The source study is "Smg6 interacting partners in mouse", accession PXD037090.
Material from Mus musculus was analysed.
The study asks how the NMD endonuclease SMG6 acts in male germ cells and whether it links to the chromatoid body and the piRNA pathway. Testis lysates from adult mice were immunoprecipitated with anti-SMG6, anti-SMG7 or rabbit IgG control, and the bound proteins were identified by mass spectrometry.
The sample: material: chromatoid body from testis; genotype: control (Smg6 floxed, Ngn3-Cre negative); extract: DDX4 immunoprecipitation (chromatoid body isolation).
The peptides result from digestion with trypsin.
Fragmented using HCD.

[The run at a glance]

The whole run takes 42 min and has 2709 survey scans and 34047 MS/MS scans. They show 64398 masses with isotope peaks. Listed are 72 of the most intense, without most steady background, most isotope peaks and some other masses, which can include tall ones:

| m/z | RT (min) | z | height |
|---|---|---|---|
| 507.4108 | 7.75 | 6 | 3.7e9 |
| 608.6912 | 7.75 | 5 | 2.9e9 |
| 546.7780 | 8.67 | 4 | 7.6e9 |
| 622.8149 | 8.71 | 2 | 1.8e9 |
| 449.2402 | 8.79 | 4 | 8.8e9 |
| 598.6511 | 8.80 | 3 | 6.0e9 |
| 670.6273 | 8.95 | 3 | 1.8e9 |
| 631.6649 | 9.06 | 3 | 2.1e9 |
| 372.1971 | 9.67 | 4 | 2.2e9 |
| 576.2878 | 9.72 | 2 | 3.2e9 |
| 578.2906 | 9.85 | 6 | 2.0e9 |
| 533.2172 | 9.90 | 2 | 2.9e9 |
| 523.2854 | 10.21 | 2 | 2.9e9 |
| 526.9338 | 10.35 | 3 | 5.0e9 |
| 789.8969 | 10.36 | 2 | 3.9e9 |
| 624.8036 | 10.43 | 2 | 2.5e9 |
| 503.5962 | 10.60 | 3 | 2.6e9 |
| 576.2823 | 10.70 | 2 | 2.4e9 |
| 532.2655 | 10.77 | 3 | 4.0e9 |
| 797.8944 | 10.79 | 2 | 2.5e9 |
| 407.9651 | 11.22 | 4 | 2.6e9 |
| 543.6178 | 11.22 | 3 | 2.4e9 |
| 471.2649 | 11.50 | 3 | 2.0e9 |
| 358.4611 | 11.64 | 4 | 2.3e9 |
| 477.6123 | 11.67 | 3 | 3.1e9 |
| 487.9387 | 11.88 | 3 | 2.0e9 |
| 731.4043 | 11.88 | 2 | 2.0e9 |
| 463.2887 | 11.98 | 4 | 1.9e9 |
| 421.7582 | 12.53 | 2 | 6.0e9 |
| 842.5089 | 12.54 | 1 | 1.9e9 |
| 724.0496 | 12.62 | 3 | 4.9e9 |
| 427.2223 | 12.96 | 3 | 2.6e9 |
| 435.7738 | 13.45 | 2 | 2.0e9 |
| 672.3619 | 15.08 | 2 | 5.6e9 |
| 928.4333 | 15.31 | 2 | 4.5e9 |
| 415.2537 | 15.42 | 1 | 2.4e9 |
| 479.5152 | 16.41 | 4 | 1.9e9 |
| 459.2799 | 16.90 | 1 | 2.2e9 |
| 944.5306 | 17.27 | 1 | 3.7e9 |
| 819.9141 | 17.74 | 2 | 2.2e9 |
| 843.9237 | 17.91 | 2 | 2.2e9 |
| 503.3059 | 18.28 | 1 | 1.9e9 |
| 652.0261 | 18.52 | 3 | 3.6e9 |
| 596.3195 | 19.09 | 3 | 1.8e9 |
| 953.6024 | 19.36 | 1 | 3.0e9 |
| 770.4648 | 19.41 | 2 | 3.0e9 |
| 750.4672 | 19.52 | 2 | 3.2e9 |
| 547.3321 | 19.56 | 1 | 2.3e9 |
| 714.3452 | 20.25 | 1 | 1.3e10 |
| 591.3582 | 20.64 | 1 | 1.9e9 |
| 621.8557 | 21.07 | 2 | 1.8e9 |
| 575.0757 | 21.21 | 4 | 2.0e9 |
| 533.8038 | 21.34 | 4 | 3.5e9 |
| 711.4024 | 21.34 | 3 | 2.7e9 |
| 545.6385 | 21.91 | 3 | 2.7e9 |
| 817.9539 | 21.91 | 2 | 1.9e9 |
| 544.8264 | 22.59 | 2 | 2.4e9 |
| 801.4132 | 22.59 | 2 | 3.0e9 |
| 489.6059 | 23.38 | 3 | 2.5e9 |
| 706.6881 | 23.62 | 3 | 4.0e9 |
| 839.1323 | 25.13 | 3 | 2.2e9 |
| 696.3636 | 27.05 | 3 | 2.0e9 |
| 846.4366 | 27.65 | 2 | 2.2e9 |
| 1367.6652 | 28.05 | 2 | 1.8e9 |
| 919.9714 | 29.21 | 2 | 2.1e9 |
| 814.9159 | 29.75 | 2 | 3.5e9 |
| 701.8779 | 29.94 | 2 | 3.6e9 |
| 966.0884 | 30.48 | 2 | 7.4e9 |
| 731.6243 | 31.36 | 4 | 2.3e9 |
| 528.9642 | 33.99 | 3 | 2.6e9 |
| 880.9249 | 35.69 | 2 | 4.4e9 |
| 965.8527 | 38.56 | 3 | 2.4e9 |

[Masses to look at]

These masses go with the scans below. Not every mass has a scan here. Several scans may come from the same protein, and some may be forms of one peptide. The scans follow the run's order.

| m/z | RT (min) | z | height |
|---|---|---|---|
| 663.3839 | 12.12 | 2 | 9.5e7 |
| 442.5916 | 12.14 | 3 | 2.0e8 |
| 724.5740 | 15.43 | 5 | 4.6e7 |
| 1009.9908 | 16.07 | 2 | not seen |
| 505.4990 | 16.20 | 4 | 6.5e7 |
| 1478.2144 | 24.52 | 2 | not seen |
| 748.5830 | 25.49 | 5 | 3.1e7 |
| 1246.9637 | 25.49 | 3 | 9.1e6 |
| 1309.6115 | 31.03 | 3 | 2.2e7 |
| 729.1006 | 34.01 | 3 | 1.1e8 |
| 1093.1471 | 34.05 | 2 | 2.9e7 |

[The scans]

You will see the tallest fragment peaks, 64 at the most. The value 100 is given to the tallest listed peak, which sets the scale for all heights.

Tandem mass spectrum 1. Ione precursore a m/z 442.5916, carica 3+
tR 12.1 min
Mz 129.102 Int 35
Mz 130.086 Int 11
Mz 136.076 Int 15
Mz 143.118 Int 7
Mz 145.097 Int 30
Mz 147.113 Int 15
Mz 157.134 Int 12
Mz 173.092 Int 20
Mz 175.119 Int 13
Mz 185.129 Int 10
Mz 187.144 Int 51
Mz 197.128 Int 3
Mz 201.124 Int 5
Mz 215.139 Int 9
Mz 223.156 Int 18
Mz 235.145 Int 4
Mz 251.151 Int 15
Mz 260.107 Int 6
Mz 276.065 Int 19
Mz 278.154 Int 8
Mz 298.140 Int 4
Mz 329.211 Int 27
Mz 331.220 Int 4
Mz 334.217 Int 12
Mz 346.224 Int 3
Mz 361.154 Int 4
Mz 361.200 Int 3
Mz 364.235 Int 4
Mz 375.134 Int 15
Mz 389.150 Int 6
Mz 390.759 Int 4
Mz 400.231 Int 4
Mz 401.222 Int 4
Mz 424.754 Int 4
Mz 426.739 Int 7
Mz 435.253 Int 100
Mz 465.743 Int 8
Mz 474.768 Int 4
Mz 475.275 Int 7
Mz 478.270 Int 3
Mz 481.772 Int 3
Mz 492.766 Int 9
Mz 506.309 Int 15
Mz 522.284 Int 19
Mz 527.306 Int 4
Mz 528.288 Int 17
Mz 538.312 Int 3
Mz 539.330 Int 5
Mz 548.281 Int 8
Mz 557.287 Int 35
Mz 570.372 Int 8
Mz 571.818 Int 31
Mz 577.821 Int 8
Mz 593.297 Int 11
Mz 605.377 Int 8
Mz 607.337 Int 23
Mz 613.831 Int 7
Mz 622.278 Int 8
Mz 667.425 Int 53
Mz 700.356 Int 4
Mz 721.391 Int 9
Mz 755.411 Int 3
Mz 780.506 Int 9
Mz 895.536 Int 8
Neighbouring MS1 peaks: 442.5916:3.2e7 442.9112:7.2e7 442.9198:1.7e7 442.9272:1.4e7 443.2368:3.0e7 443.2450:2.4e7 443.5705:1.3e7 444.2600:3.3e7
Best match: HIIAAVKDTVMK (prob. 99%)
Source protein: Transketolase-like protein 2 (Tktl2, Q9D4D4)
Labelled peaks: {"129.102": "y1-H2O+", "223.156": "a2+", "251.151": "b2+", "147.113": "y1+", "506.309": "b5+", "130.086": "y1-NH3+", "593.297": "y5+", "721.391": "y6+", "278.154": "y2+", "605.377": "b6+", "475.275": "b9++", "364.235": "b3+", "424.754": "b8++", "481.772": "y9++", "478.270": "y4+", "361.200": "y6++", "538.312": "y10++", "346.224": "b3-H2O+"}
Probably mixed in: TAVC[Carbamidomethyl]DIPPRGLK (3+, m/z 442.91): b2+ 173.092, y5+ 570.372, y6+ 667.425, y7+ 780.506, y8+ 895.536

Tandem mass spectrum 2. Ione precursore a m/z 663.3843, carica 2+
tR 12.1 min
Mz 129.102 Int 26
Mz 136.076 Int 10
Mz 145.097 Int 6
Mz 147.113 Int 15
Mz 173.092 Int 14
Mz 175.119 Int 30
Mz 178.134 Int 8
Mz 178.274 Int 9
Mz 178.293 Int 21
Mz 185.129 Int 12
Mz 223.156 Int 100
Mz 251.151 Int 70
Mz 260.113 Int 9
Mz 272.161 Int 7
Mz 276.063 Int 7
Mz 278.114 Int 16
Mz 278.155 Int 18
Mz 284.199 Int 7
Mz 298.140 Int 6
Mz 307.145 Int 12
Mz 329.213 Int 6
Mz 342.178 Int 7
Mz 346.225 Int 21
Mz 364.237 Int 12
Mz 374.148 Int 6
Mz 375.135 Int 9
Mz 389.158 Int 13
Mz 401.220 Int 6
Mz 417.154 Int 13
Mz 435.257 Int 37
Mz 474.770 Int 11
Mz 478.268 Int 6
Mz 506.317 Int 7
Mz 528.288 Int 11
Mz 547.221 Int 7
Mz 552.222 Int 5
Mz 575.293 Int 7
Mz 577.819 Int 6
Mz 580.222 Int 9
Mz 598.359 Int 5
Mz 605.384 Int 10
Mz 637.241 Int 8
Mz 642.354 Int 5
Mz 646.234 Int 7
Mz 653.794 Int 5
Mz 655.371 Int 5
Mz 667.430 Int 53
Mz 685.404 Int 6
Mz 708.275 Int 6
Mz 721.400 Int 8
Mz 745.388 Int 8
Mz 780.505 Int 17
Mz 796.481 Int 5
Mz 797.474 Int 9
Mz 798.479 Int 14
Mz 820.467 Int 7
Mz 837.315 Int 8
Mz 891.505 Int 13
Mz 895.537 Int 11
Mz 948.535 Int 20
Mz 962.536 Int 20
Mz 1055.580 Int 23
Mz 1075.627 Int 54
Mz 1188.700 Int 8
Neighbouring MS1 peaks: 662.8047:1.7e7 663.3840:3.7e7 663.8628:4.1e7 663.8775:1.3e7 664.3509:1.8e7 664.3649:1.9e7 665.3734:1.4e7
The same neutral mass as scan 1, at another charge and at about the same time. Shared peaks include scan 1's b2+, b3+, b5+, b6+, y1+, y2+, y4+ and y6+.
Best match: HIIAAVKDTVMK (prob. 99%)
Source protein: Transketolase-like protein 2 (Tktl2, Q9D4D4)
Labelled peaks: {"223.156": "a2+", "251.151": "b2+", "1075.627": "y10+", "129.102": "y1-H2O+", "346.225": "b3-H2O+", "962.536": "y9+", "278.155": "y2+", "147.113": "y1+", "891.505": "y8+", "364.237": "b3+", "185.129": "IA internal", "605.384": "b6+", "721.400": "y6+", "1188.700": "y11+", "506.317": "b5+", "820.467": "y7+", "575.293": "y5-H2O+", "478.268": "y4+"}
Probably mixed in: TAVC[Carbamidomethyl]DIPPRGLK (2+, m/z 663.86): b2+ 173.092, b3+ 272.161, b5+ 547.221, y6+ 667.430, y8+ 895.537, y9+ 1055.580

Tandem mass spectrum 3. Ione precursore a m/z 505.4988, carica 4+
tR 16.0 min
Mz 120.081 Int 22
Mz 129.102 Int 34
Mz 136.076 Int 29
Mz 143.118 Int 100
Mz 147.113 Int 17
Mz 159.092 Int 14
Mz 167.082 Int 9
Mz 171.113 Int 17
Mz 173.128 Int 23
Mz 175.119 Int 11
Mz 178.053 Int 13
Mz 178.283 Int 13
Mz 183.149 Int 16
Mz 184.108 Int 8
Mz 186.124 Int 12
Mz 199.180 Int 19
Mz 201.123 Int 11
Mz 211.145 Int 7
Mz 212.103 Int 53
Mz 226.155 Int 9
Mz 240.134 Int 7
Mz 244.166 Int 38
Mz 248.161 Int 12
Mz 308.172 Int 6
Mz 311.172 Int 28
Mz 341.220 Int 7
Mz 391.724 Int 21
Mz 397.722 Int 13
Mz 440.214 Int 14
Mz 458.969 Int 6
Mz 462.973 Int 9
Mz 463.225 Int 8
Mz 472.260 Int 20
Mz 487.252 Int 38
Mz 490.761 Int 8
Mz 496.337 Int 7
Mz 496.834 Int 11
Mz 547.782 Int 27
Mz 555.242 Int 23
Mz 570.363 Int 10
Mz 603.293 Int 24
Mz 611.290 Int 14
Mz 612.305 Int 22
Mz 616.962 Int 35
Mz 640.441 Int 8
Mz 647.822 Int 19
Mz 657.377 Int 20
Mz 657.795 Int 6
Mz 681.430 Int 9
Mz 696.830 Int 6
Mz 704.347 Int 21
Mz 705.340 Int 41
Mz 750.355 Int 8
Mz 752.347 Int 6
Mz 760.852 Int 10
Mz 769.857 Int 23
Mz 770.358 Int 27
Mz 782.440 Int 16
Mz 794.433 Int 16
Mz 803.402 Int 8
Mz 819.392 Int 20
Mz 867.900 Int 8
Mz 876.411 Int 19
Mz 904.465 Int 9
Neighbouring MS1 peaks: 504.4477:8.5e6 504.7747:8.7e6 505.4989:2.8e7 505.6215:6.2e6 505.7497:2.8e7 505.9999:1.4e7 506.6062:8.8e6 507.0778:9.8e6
Best match: GIPNVEDAENWHGKPMPK (prob. 99%)
Source protein: Transketolase-like protein 2 (Tktl2, Q9D4D4)
Labelled peaks: {"143.118": "a2+", "212.103": "PN internal", "705.340": "y12++", "244.166": "y2+", "616.962": "y16+++", "129.102": "y1-H2O+", "311.172": "PNV internal", "547.782": "y9++", "770.358": "y13++ iso1", "603.293": "y10-H2O++", "769.857": "y13++", "555.242": "PNVED internal", "612.305": "y10++", "819.392": "y14++", "657.377": "y6+", "472.260": "y4+", "647.822": "y11++", "876.411": "y15++", "171.113": "b2+", "147.113": "y1+", "183.149": "IP-CO internal", "794.433": "y7+", "159.092": "W immonium", "440.214": "PNVE internal", "397.722": "y7++", "186.124": "GK internal", "760.852": "y13-H2O++", "462.973": "y16++++", "226.155": "y2-H2O+", "463.225": "y16++++ iso1", "184.108": "PN-CO internal", "867.900": "y15-NH3++", "490.761": "y8++", "211.145": "IP internal"}

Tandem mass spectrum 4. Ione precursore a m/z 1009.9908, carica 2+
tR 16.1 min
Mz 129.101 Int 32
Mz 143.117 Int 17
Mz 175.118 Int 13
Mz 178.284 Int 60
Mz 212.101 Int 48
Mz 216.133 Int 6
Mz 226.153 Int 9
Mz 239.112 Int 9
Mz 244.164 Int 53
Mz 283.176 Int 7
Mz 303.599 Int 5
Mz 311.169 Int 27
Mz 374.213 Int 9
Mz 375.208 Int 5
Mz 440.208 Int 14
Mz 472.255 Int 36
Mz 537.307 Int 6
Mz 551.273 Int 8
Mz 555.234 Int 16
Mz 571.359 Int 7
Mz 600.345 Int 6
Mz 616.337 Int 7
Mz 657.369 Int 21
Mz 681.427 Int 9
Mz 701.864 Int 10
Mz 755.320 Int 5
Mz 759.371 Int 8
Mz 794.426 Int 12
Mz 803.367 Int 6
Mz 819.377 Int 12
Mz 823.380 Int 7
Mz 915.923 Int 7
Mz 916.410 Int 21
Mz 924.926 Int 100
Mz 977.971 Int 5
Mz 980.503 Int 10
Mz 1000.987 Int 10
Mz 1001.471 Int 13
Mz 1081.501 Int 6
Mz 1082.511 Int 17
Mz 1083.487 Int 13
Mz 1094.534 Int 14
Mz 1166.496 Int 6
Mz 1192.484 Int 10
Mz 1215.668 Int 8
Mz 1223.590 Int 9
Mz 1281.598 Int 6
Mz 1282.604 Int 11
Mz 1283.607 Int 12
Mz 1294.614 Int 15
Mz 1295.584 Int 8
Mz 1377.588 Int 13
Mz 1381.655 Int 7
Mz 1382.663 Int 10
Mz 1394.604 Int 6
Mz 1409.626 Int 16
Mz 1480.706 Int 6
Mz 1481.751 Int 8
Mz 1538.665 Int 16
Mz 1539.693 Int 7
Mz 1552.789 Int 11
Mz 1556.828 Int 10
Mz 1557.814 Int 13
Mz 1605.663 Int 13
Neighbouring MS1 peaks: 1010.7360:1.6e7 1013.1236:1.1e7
The same neutral mass as scan 3, in a different charge state and at about the same time. Recurring here: that scan's y2+, y4+, y6+, y7+ and y14++.
Best match: GIPNVEDAENWHGKPMPK (prob. 99%)
Source protein: Transketolase-like protein 2 (Tktl2, Q9D4D4)
Labelled peaks: {"924.926": "y16++", "244.164": "y2+", "472.255": "y4+", "129.101": "y1-H2O+", "311.169": "PNV internal", "916.410": "y16-NH3++", "657.369": "y6+", "143.117": "a2+", "1538.665": "y13+", "1409.626": "y12+", "555.234": "PNVED internal", "1294.614": "y11+", "440.208": "PNVE internal", "1094.534": "y9+", "1001.471": "prec-NH3++", "819.377": "y14++", "794.426": "y7+", "1000.987": "prec-H2O++", "980.503": "y8+", "226.153": "y2-H2O+", "1223.590": "y10+", "283.176": "GKP internal", "915.923": "y16-H2O++", "600.345": "y5+", "375.208": "y3+"}

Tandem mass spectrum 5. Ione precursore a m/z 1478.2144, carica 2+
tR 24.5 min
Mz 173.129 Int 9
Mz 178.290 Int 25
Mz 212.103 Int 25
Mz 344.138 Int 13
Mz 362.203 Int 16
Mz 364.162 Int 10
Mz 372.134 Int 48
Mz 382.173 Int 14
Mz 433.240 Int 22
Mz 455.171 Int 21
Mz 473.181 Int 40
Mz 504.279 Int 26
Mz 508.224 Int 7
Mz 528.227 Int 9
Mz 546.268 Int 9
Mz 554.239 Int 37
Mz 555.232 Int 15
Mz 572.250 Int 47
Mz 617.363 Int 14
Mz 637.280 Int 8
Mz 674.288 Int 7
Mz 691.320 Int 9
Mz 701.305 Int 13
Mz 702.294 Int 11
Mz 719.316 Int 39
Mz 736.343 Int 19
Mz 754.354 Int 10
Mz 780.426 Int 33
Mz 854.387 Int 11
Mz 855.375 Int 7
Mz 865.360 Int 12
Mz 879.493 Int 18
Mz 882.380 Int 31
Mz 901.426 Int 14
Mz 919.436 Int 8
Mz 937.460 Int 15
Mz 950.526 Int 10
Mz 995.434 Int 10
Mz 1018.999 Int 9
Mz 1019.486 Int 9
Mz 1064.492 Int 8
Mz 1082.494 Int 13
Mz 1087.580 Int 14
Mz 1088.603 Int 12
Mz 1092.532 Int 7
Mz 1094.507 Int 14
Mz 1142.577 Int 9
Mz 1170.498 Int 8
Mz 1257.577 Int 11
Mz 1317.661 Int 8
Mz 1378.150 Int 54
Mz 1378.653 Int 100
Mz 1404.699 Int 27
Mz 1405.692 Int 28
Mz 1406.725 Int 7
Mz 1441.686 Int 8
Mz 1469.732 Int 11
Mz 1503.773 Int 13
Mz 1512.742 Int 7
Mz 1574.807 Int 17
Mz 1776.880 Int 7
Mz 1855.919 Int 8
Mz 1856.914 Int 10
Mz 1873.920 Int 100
Best match: SIPNC[Carbamidomethyl]TVFYPSDAVSTEHAVYLAANTK (prob. 99%)
Source protein: Transketolase-like protein 2 (Tktl2, Q9D4D4)
Labelled peaks: {"1378.653": "y25++ iso1", "1873.920": "y18+", "1378.150": "y25++", "372.134": "PNC[Carbamidomethyl] internal", "572.250": "b5+", "473.181": "PNC[Carbamidomethyl]T internal", "719.316": "PNC[Carbamidomethyl]TVF internal", "554.239": "b5-H2O+", "780.426": "y7+", "1405.692": "y13+ iso1", "1404.699": "y13+", "504.279": "y5+", "212.103": "PN internal", "433.240": "y4+", "879.493": "y8+", "1574.807": "y15+", "362.203": "y3+", "555.232": "b5-NH3+", "937.460": "y18++", "1087.580": "y10+", "617.363": "y6+", "901.426": "b8-H2O+", "1082.494": "b9+", "1503.773": "y14+", "754.354": "b7-H2O+", "1856.914": "y18-NH3+", "950.526": "y9+", "1018.999": "y19++", "173.129": "a2+", "1064.492": "b9-H2O+", "1317.661": "y12+", "1855.919": "y18-H2O+", "919.436": "b8+", "1776.880": "y17+", "508.224": "C[Carbamidomethyl]TVF internal", "1092.532": "y20++"}

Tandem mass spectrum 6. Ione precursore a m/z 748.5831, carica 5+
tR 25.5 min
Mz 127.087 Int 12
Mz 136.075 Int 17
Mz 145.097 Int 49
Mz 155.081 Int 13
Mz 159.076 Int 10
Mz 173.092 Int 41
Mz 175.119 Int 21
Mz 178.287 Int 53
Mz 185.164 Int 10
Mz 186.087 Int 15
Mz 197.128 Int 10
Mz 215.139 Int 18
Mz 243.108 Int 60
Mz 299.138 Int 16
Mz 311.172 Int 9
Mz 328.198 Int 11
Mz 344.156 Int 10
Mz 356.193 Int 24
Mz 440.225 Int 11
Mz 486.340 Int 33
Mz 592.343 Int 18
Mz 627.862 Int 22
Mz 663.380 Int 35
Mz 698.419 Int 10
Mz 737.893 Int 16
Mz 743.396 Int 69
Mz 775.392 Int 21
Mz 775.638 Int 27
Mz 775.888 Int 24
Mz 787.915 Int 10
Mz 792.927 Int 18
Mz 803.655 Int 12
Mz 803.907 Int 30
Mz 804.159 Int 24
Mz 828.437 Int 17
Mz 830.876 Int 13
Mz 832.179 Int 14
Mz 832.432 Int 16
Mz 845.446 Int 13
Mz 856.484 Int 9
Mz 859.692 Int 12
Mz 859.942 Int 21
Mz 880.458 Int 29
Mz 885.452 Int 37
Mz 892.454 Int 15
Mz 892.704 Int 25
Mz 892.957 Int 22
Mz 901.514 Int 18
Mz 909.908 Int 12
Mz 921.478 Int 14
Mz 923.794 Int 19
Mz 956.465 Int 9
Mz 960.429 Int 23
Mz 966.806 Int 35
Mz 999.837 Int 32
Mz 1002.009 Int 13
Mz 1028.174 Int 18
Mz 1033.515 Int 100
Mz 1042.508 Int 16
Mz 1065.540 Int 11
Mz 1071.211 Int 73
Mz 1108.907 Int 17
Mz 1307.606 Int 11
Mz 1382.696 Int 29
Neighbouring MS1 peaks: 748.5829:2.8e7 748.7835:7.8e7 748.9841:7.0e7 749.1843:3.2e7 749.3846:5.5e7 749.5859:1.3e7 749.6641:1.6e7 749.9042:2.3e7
Best match: ATGGQIITVEDHYREGGIGEAVC[Carbamidomethyl]AAISREPDIVVR (prob. 99%)
Source protein: Transketolase-like protein 2 (Tktl2, Q9D4D4)
Labelled peaks: {"1033.515": "y28+++", "1071.211": "y29+++", "743.396": "y13++", "243.108": "GGQ internal", "145.097": "a2+", "173.092": "b2+", "885.452": "y24+++", "663.380": "y12++", "966.806": "y26+++", "486.340": "y4+", "999.837": "y27+++", "356.193": "GGQI internal", "627.862": "y11++", "175.119": "y1+", "923.794": "y25+++", "215.139": "IT internal", "592.343": "y10++", "792.927": "y14++", "136.075": "Y immonium", "1108.907": "y30+++", "1042.508": "b20++", "186.087": "GQ internal", "921.478": "y17++", "155.081": "b2-H2O+", "159.076": "TG internal", "344.156": "TGGQ internal", "197.128": "IT-H2O internal", "698.419": "y6+"}

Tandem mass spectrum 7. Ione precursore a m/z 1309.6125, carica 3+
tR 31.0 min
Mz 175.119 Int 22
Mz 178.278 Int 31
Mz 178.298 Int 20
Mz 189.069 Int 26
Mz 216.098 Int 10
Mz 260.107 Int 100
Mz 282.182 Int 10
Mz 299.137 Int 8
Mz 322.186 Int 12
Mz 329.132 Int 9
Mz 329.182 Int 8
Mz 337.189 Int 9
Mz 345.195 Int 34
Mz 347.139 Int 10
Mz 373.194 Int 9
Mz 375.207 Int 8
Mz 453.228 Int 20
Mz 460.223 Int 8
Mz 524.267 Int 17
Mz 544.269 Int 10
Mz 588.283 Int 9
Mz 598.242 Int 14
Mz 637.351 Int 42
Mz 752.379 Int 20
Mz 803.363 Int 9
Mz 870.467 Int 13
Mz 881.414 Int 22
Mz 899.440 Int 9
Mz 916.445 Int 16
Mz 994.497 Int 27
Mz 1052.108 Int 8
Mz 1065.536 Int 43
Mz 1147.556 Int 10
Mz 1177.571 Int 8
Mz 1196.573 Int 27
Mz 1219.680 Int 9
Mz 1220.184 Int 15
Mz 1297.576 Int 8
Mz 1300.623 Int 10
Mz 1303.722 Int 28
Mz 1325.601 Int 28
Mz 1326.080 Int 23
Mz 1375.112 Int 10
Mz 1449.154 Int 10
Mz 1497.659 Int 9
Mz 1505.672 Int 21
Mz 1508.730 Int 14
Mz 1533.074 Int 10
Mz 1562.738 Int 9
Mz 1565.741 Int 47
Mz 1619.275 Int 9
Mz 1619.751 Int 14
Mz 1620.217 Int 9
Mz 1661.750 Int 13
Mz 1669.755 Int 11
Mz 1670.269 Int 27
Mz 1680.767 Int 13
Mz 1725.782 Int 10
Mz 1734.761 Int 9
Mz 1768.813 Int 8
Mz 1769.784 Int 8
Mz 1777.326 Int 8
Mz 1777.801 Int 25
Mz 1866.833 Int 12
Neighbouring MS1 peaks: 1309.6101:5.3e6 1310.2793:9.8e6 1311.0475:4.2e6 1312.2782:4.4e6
Best match: MGAISQTNINFVGSHC[Carbamidomethyl]GVSVGEDGPSQMALEDLAMFR with an M+1 precursor (prob. 98%)
Source protein: Transketolase-like protein 2 (Tktl2, Q9D4D4)
Labelled peaks: {"260.107": "b3+", "1565.741": "y14+", "1065.536": "y9+", "637.351": "y5+", "345.195": "a4+", "1325.601": "y25++", "1196.573": "y10+", "994.497": "y8+", "1670.269": "y31++ iso1", "189.069": "b2+", "175.119": "y1+", "881.414": "y7+", "1505.672": "y28++", "752.379": "y6+", "453.228": "y3+", "524.267": "y4+", "916.445": "b9+", "1508.730": "y13+", "1680.767": "y15+", "322.186": "y2+", "1866.833": "y17+", "1669.755": "y31++", "1375.112": "y26++", "347.139": "SQM internal", "216.098": "SQ internal", "803.363": "b8+", "373.194": "b4+", "899.440": "b9-NH3+", "588.283": "b6+", "329.182": "ISQ internal", "460.223": "b5+", "1768.813": "y33-NH3++", "1777.326": "y33++", "1177.571": "b11+"}

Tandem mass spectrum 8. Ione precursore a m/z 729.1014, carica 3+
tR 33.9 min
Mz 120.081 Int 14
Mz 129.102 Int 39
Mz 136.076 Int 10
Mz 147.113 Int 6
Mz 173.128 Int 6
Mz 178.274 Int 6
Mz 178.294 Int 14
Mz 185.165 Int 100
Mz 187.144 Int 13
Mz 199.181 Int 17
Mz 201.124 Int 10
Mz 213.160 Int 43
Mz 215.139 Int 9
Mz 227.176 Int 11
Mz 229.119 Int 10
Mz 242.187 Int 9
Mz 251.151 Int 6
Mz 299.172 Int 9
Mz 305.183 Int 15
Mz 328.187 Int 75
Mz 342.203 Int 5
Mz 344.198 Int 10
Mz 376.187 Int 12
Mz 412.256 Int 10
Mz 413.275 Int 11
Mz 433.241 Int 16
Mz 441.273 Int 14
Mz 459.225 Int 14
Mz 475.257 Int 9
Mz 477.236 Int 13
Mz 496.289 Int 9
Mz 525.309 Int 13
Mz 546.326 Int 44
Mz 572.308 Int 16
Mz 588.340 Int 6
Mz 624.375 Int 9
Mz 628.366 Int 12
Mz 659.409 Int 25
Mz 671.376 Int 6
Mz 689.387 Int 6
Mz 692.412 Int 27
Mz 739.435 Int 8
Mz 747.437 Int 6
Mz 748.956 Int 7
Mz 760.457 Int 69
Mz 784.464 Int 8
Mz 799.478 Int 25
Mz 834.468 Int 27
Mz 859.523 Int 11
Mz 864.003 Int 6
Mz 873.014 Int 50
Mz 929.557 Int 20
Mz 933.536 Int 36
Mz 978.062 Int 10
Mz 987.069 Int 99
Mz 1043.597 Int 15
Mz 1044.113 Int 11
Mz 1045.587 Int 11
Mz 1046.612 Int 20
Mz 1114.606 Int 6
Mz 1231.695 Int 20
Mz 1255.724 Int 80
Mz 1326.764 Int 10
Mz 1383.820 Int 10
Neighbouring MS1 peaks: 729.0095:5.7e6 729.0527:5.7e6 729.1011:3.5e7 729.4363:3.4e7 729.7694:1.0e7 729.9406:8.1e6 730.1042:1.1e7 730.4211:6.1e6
Best match: VIDLFTIKPLDAVTIIQSAK (prob. 99%)
Source protein: Transketolase-like protein 2 (Tktl2, Q9D4D4)
Labelled peaks: {"185.165": "a2+", "987.069": "y18++", "1255.724": "b11+", "328.187": "b3+", "760.457": "y7+", "873.014": "y16++", "546.326": "y5+", "213.160": "b2+", "129.102": "y1-H2O+", "692.412": "y13++", "659.409": "y6+", "799.478": "y15++", "929.557": "y17++", "433.241": "y4+", "305.183": "y3+", "120.081": "F immonium", "441.273": "b4+", "477.236": "DLFT internal", "187.144": "TI-CO internal", "628.366": "b11++", "376.187": "DLF internal", "413.275": "a4+", "859.523": "y8+", "1045.587": "y10+", "1383.820": "y13+", "978.062": "y18-H2O++", "1326.764": "b12+", "229.119": "ID internal", "201.124": "y2-NH3+", "242.187": "IK internal", "215.139": "TI internal", "784.464": "b7-H2O+", "748.956": "y14++", "864.003": "y16-H2O++", "689.387": "b6+", "147.113": "y1+", "671.376": "b6-H2O+", "588.340": "b5+", "342.203": "IDL internal"}
Probably mixed in: LIGQIVSSITASLR (2+, m/z 729.44): b2+ 227.176, b4+ 412.256, y7+ 747.437, y8+ 834.468, y9+ 933.536, y12+ 1231.695

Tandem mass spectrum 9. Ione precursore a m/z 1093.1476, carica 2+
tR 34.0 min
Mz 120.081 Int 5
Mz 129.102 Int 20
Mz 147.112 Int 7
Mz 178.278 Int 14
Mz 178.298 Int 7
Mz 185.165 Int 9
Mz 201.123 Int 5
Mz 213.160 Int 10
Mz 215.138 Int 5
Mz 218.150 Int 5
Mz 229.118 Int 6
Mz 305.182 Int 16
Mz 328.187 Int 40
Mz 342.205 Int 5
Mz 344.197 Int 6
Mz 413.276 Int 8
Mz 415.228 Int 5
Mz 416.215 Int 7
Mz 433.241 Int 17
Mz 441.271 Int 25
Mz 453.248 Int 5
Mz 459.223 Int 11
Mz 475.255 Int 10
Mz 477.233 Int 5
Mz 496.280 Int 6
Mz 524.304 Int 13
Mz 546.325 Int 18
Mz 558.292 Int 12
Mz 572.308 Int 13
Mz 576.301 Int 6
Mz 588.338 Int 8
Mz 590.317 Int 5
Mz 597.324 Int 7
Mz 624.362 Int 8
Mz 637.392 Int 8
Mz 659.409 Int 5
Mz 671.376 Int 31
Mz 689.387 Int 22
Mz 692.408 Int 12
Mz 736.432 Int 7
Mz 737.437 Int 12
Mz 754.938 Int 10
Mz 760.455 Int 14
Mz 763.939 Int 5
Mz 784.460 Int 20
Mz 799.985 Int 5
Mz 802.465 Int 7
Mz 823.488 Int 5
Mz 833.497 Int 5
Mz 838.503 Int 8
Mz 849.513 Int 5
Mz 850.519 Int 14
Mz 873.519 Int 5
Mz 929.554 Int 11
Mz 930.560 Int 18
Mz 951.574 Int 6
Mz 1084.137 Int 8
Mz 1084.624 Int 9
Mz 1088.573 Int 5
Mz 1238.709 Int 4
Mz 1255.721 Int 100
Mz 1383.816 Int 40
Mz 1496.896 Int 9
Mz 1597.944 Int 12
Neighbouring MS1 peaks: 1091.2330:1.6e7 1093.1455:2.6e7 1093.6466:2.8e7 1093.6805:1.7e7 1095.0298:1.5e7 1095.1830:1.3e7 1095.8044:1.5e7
The same neutral mass as scan 8, at another charge and at about the same time. Shared peaks include scan 8's y3+, y4+, y5+, y6+, y7+, y13+, y13++ and y17++.
Best match: VIDLFTIKPLDAVTIIQSAK (prob. 99%)
Source protein: Transketolase-like protein 2 (Tktl2, Q9D4D4)
Labelled peaks: {"1255.721": "b11+", "328.187": "b3+", "1383.816": "y13+", "671.376": "b6-H2O+", "441.271": "b4+", "689.387": "b6+", "129.102": "y1-H2O+", "784.460": "b7-H2O+", "546.325": "y5+", "930.560": "b8+", "433.241": "y4+", "305.182": "y3+", "760.455": "y7+", "692.408": "y13++", "1597.944": "y15+", "929.554": "y17++", "754.938": "b14-H2O++", "213.160": "b2+", "185.165": "a2+", "1496.896": "y14+", "1084.624": "prec-NH3++", "413.276": "a4+", "588.338": "b5+", "1084.137": "prec-H2O++", "416.215": "y4-NH3+", "597.324": "PLDAVT internal", "802.465": "b7+", "147.112": "y1+", "229.118": "ID internal", "120.081": "F immonium", "201.123": "y2-NH3+", "218.150": "y2+", "415.228": "y4-H2O+", "477.233": "DLFT internal", "215.138": "TI internal", "659.409": "y6+", "763.939": "b14++", "1238.709": "b11-NH3+"}

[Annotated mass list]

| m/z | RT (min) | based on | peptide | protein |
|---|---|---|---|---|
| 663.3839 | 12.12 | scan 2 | HIIAAVKDTVMK | Tktl2 |
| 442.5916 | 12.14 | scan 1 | HIIAAVKDTVMK | Tktl2 |
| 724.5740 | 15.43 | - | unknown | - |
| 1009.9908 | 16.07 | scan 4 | GIPNVEDAENWHGKPMPK | Tktl2 |
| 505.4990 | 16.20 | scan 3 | GIPNVEDAENWHGKPMPK | Tktl2 |
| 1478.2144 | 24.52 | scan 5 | SIPNC[Carbamidomethyl]TVFYPSDAVSTEHAVYLAANTK | Tktl2 |
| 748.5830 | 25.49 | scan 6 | ATGGQIITVEDHYREGGIGEAVC[Carbamidomethyl]AAISREPDIVVR | Tktl2 |
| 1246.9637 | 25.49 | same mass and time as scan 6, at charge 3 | ATGGQIITVEDHYREGGIGEAVC[Carbamidomethyl]AAISREPDIVVR | Tktl2 |
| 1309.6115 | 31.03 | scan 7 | MGAISQTNINFVGSHC[Carbamidomethyl]GVSVGEDGPSQMALEDLAMFR with an M+1 precursor | Tktl2 |
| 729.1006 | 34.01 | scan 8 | VIDLFTIKPLDAVTIIQSAK | Tktl2 |
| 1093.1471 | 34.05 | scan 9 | VIDLFTIKPLDAVTIIQSAK | Tktl2 |

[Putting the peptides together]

- Scans 1, 2, 3, 4, 5, 6, 7, 8 and 9: 6 peptides of Transketolase-like protein 2 (Tktl2, Q9D4D4). These scans cover residues 252-269, 407-470, 536-590 and 616-627 of its 627 residues.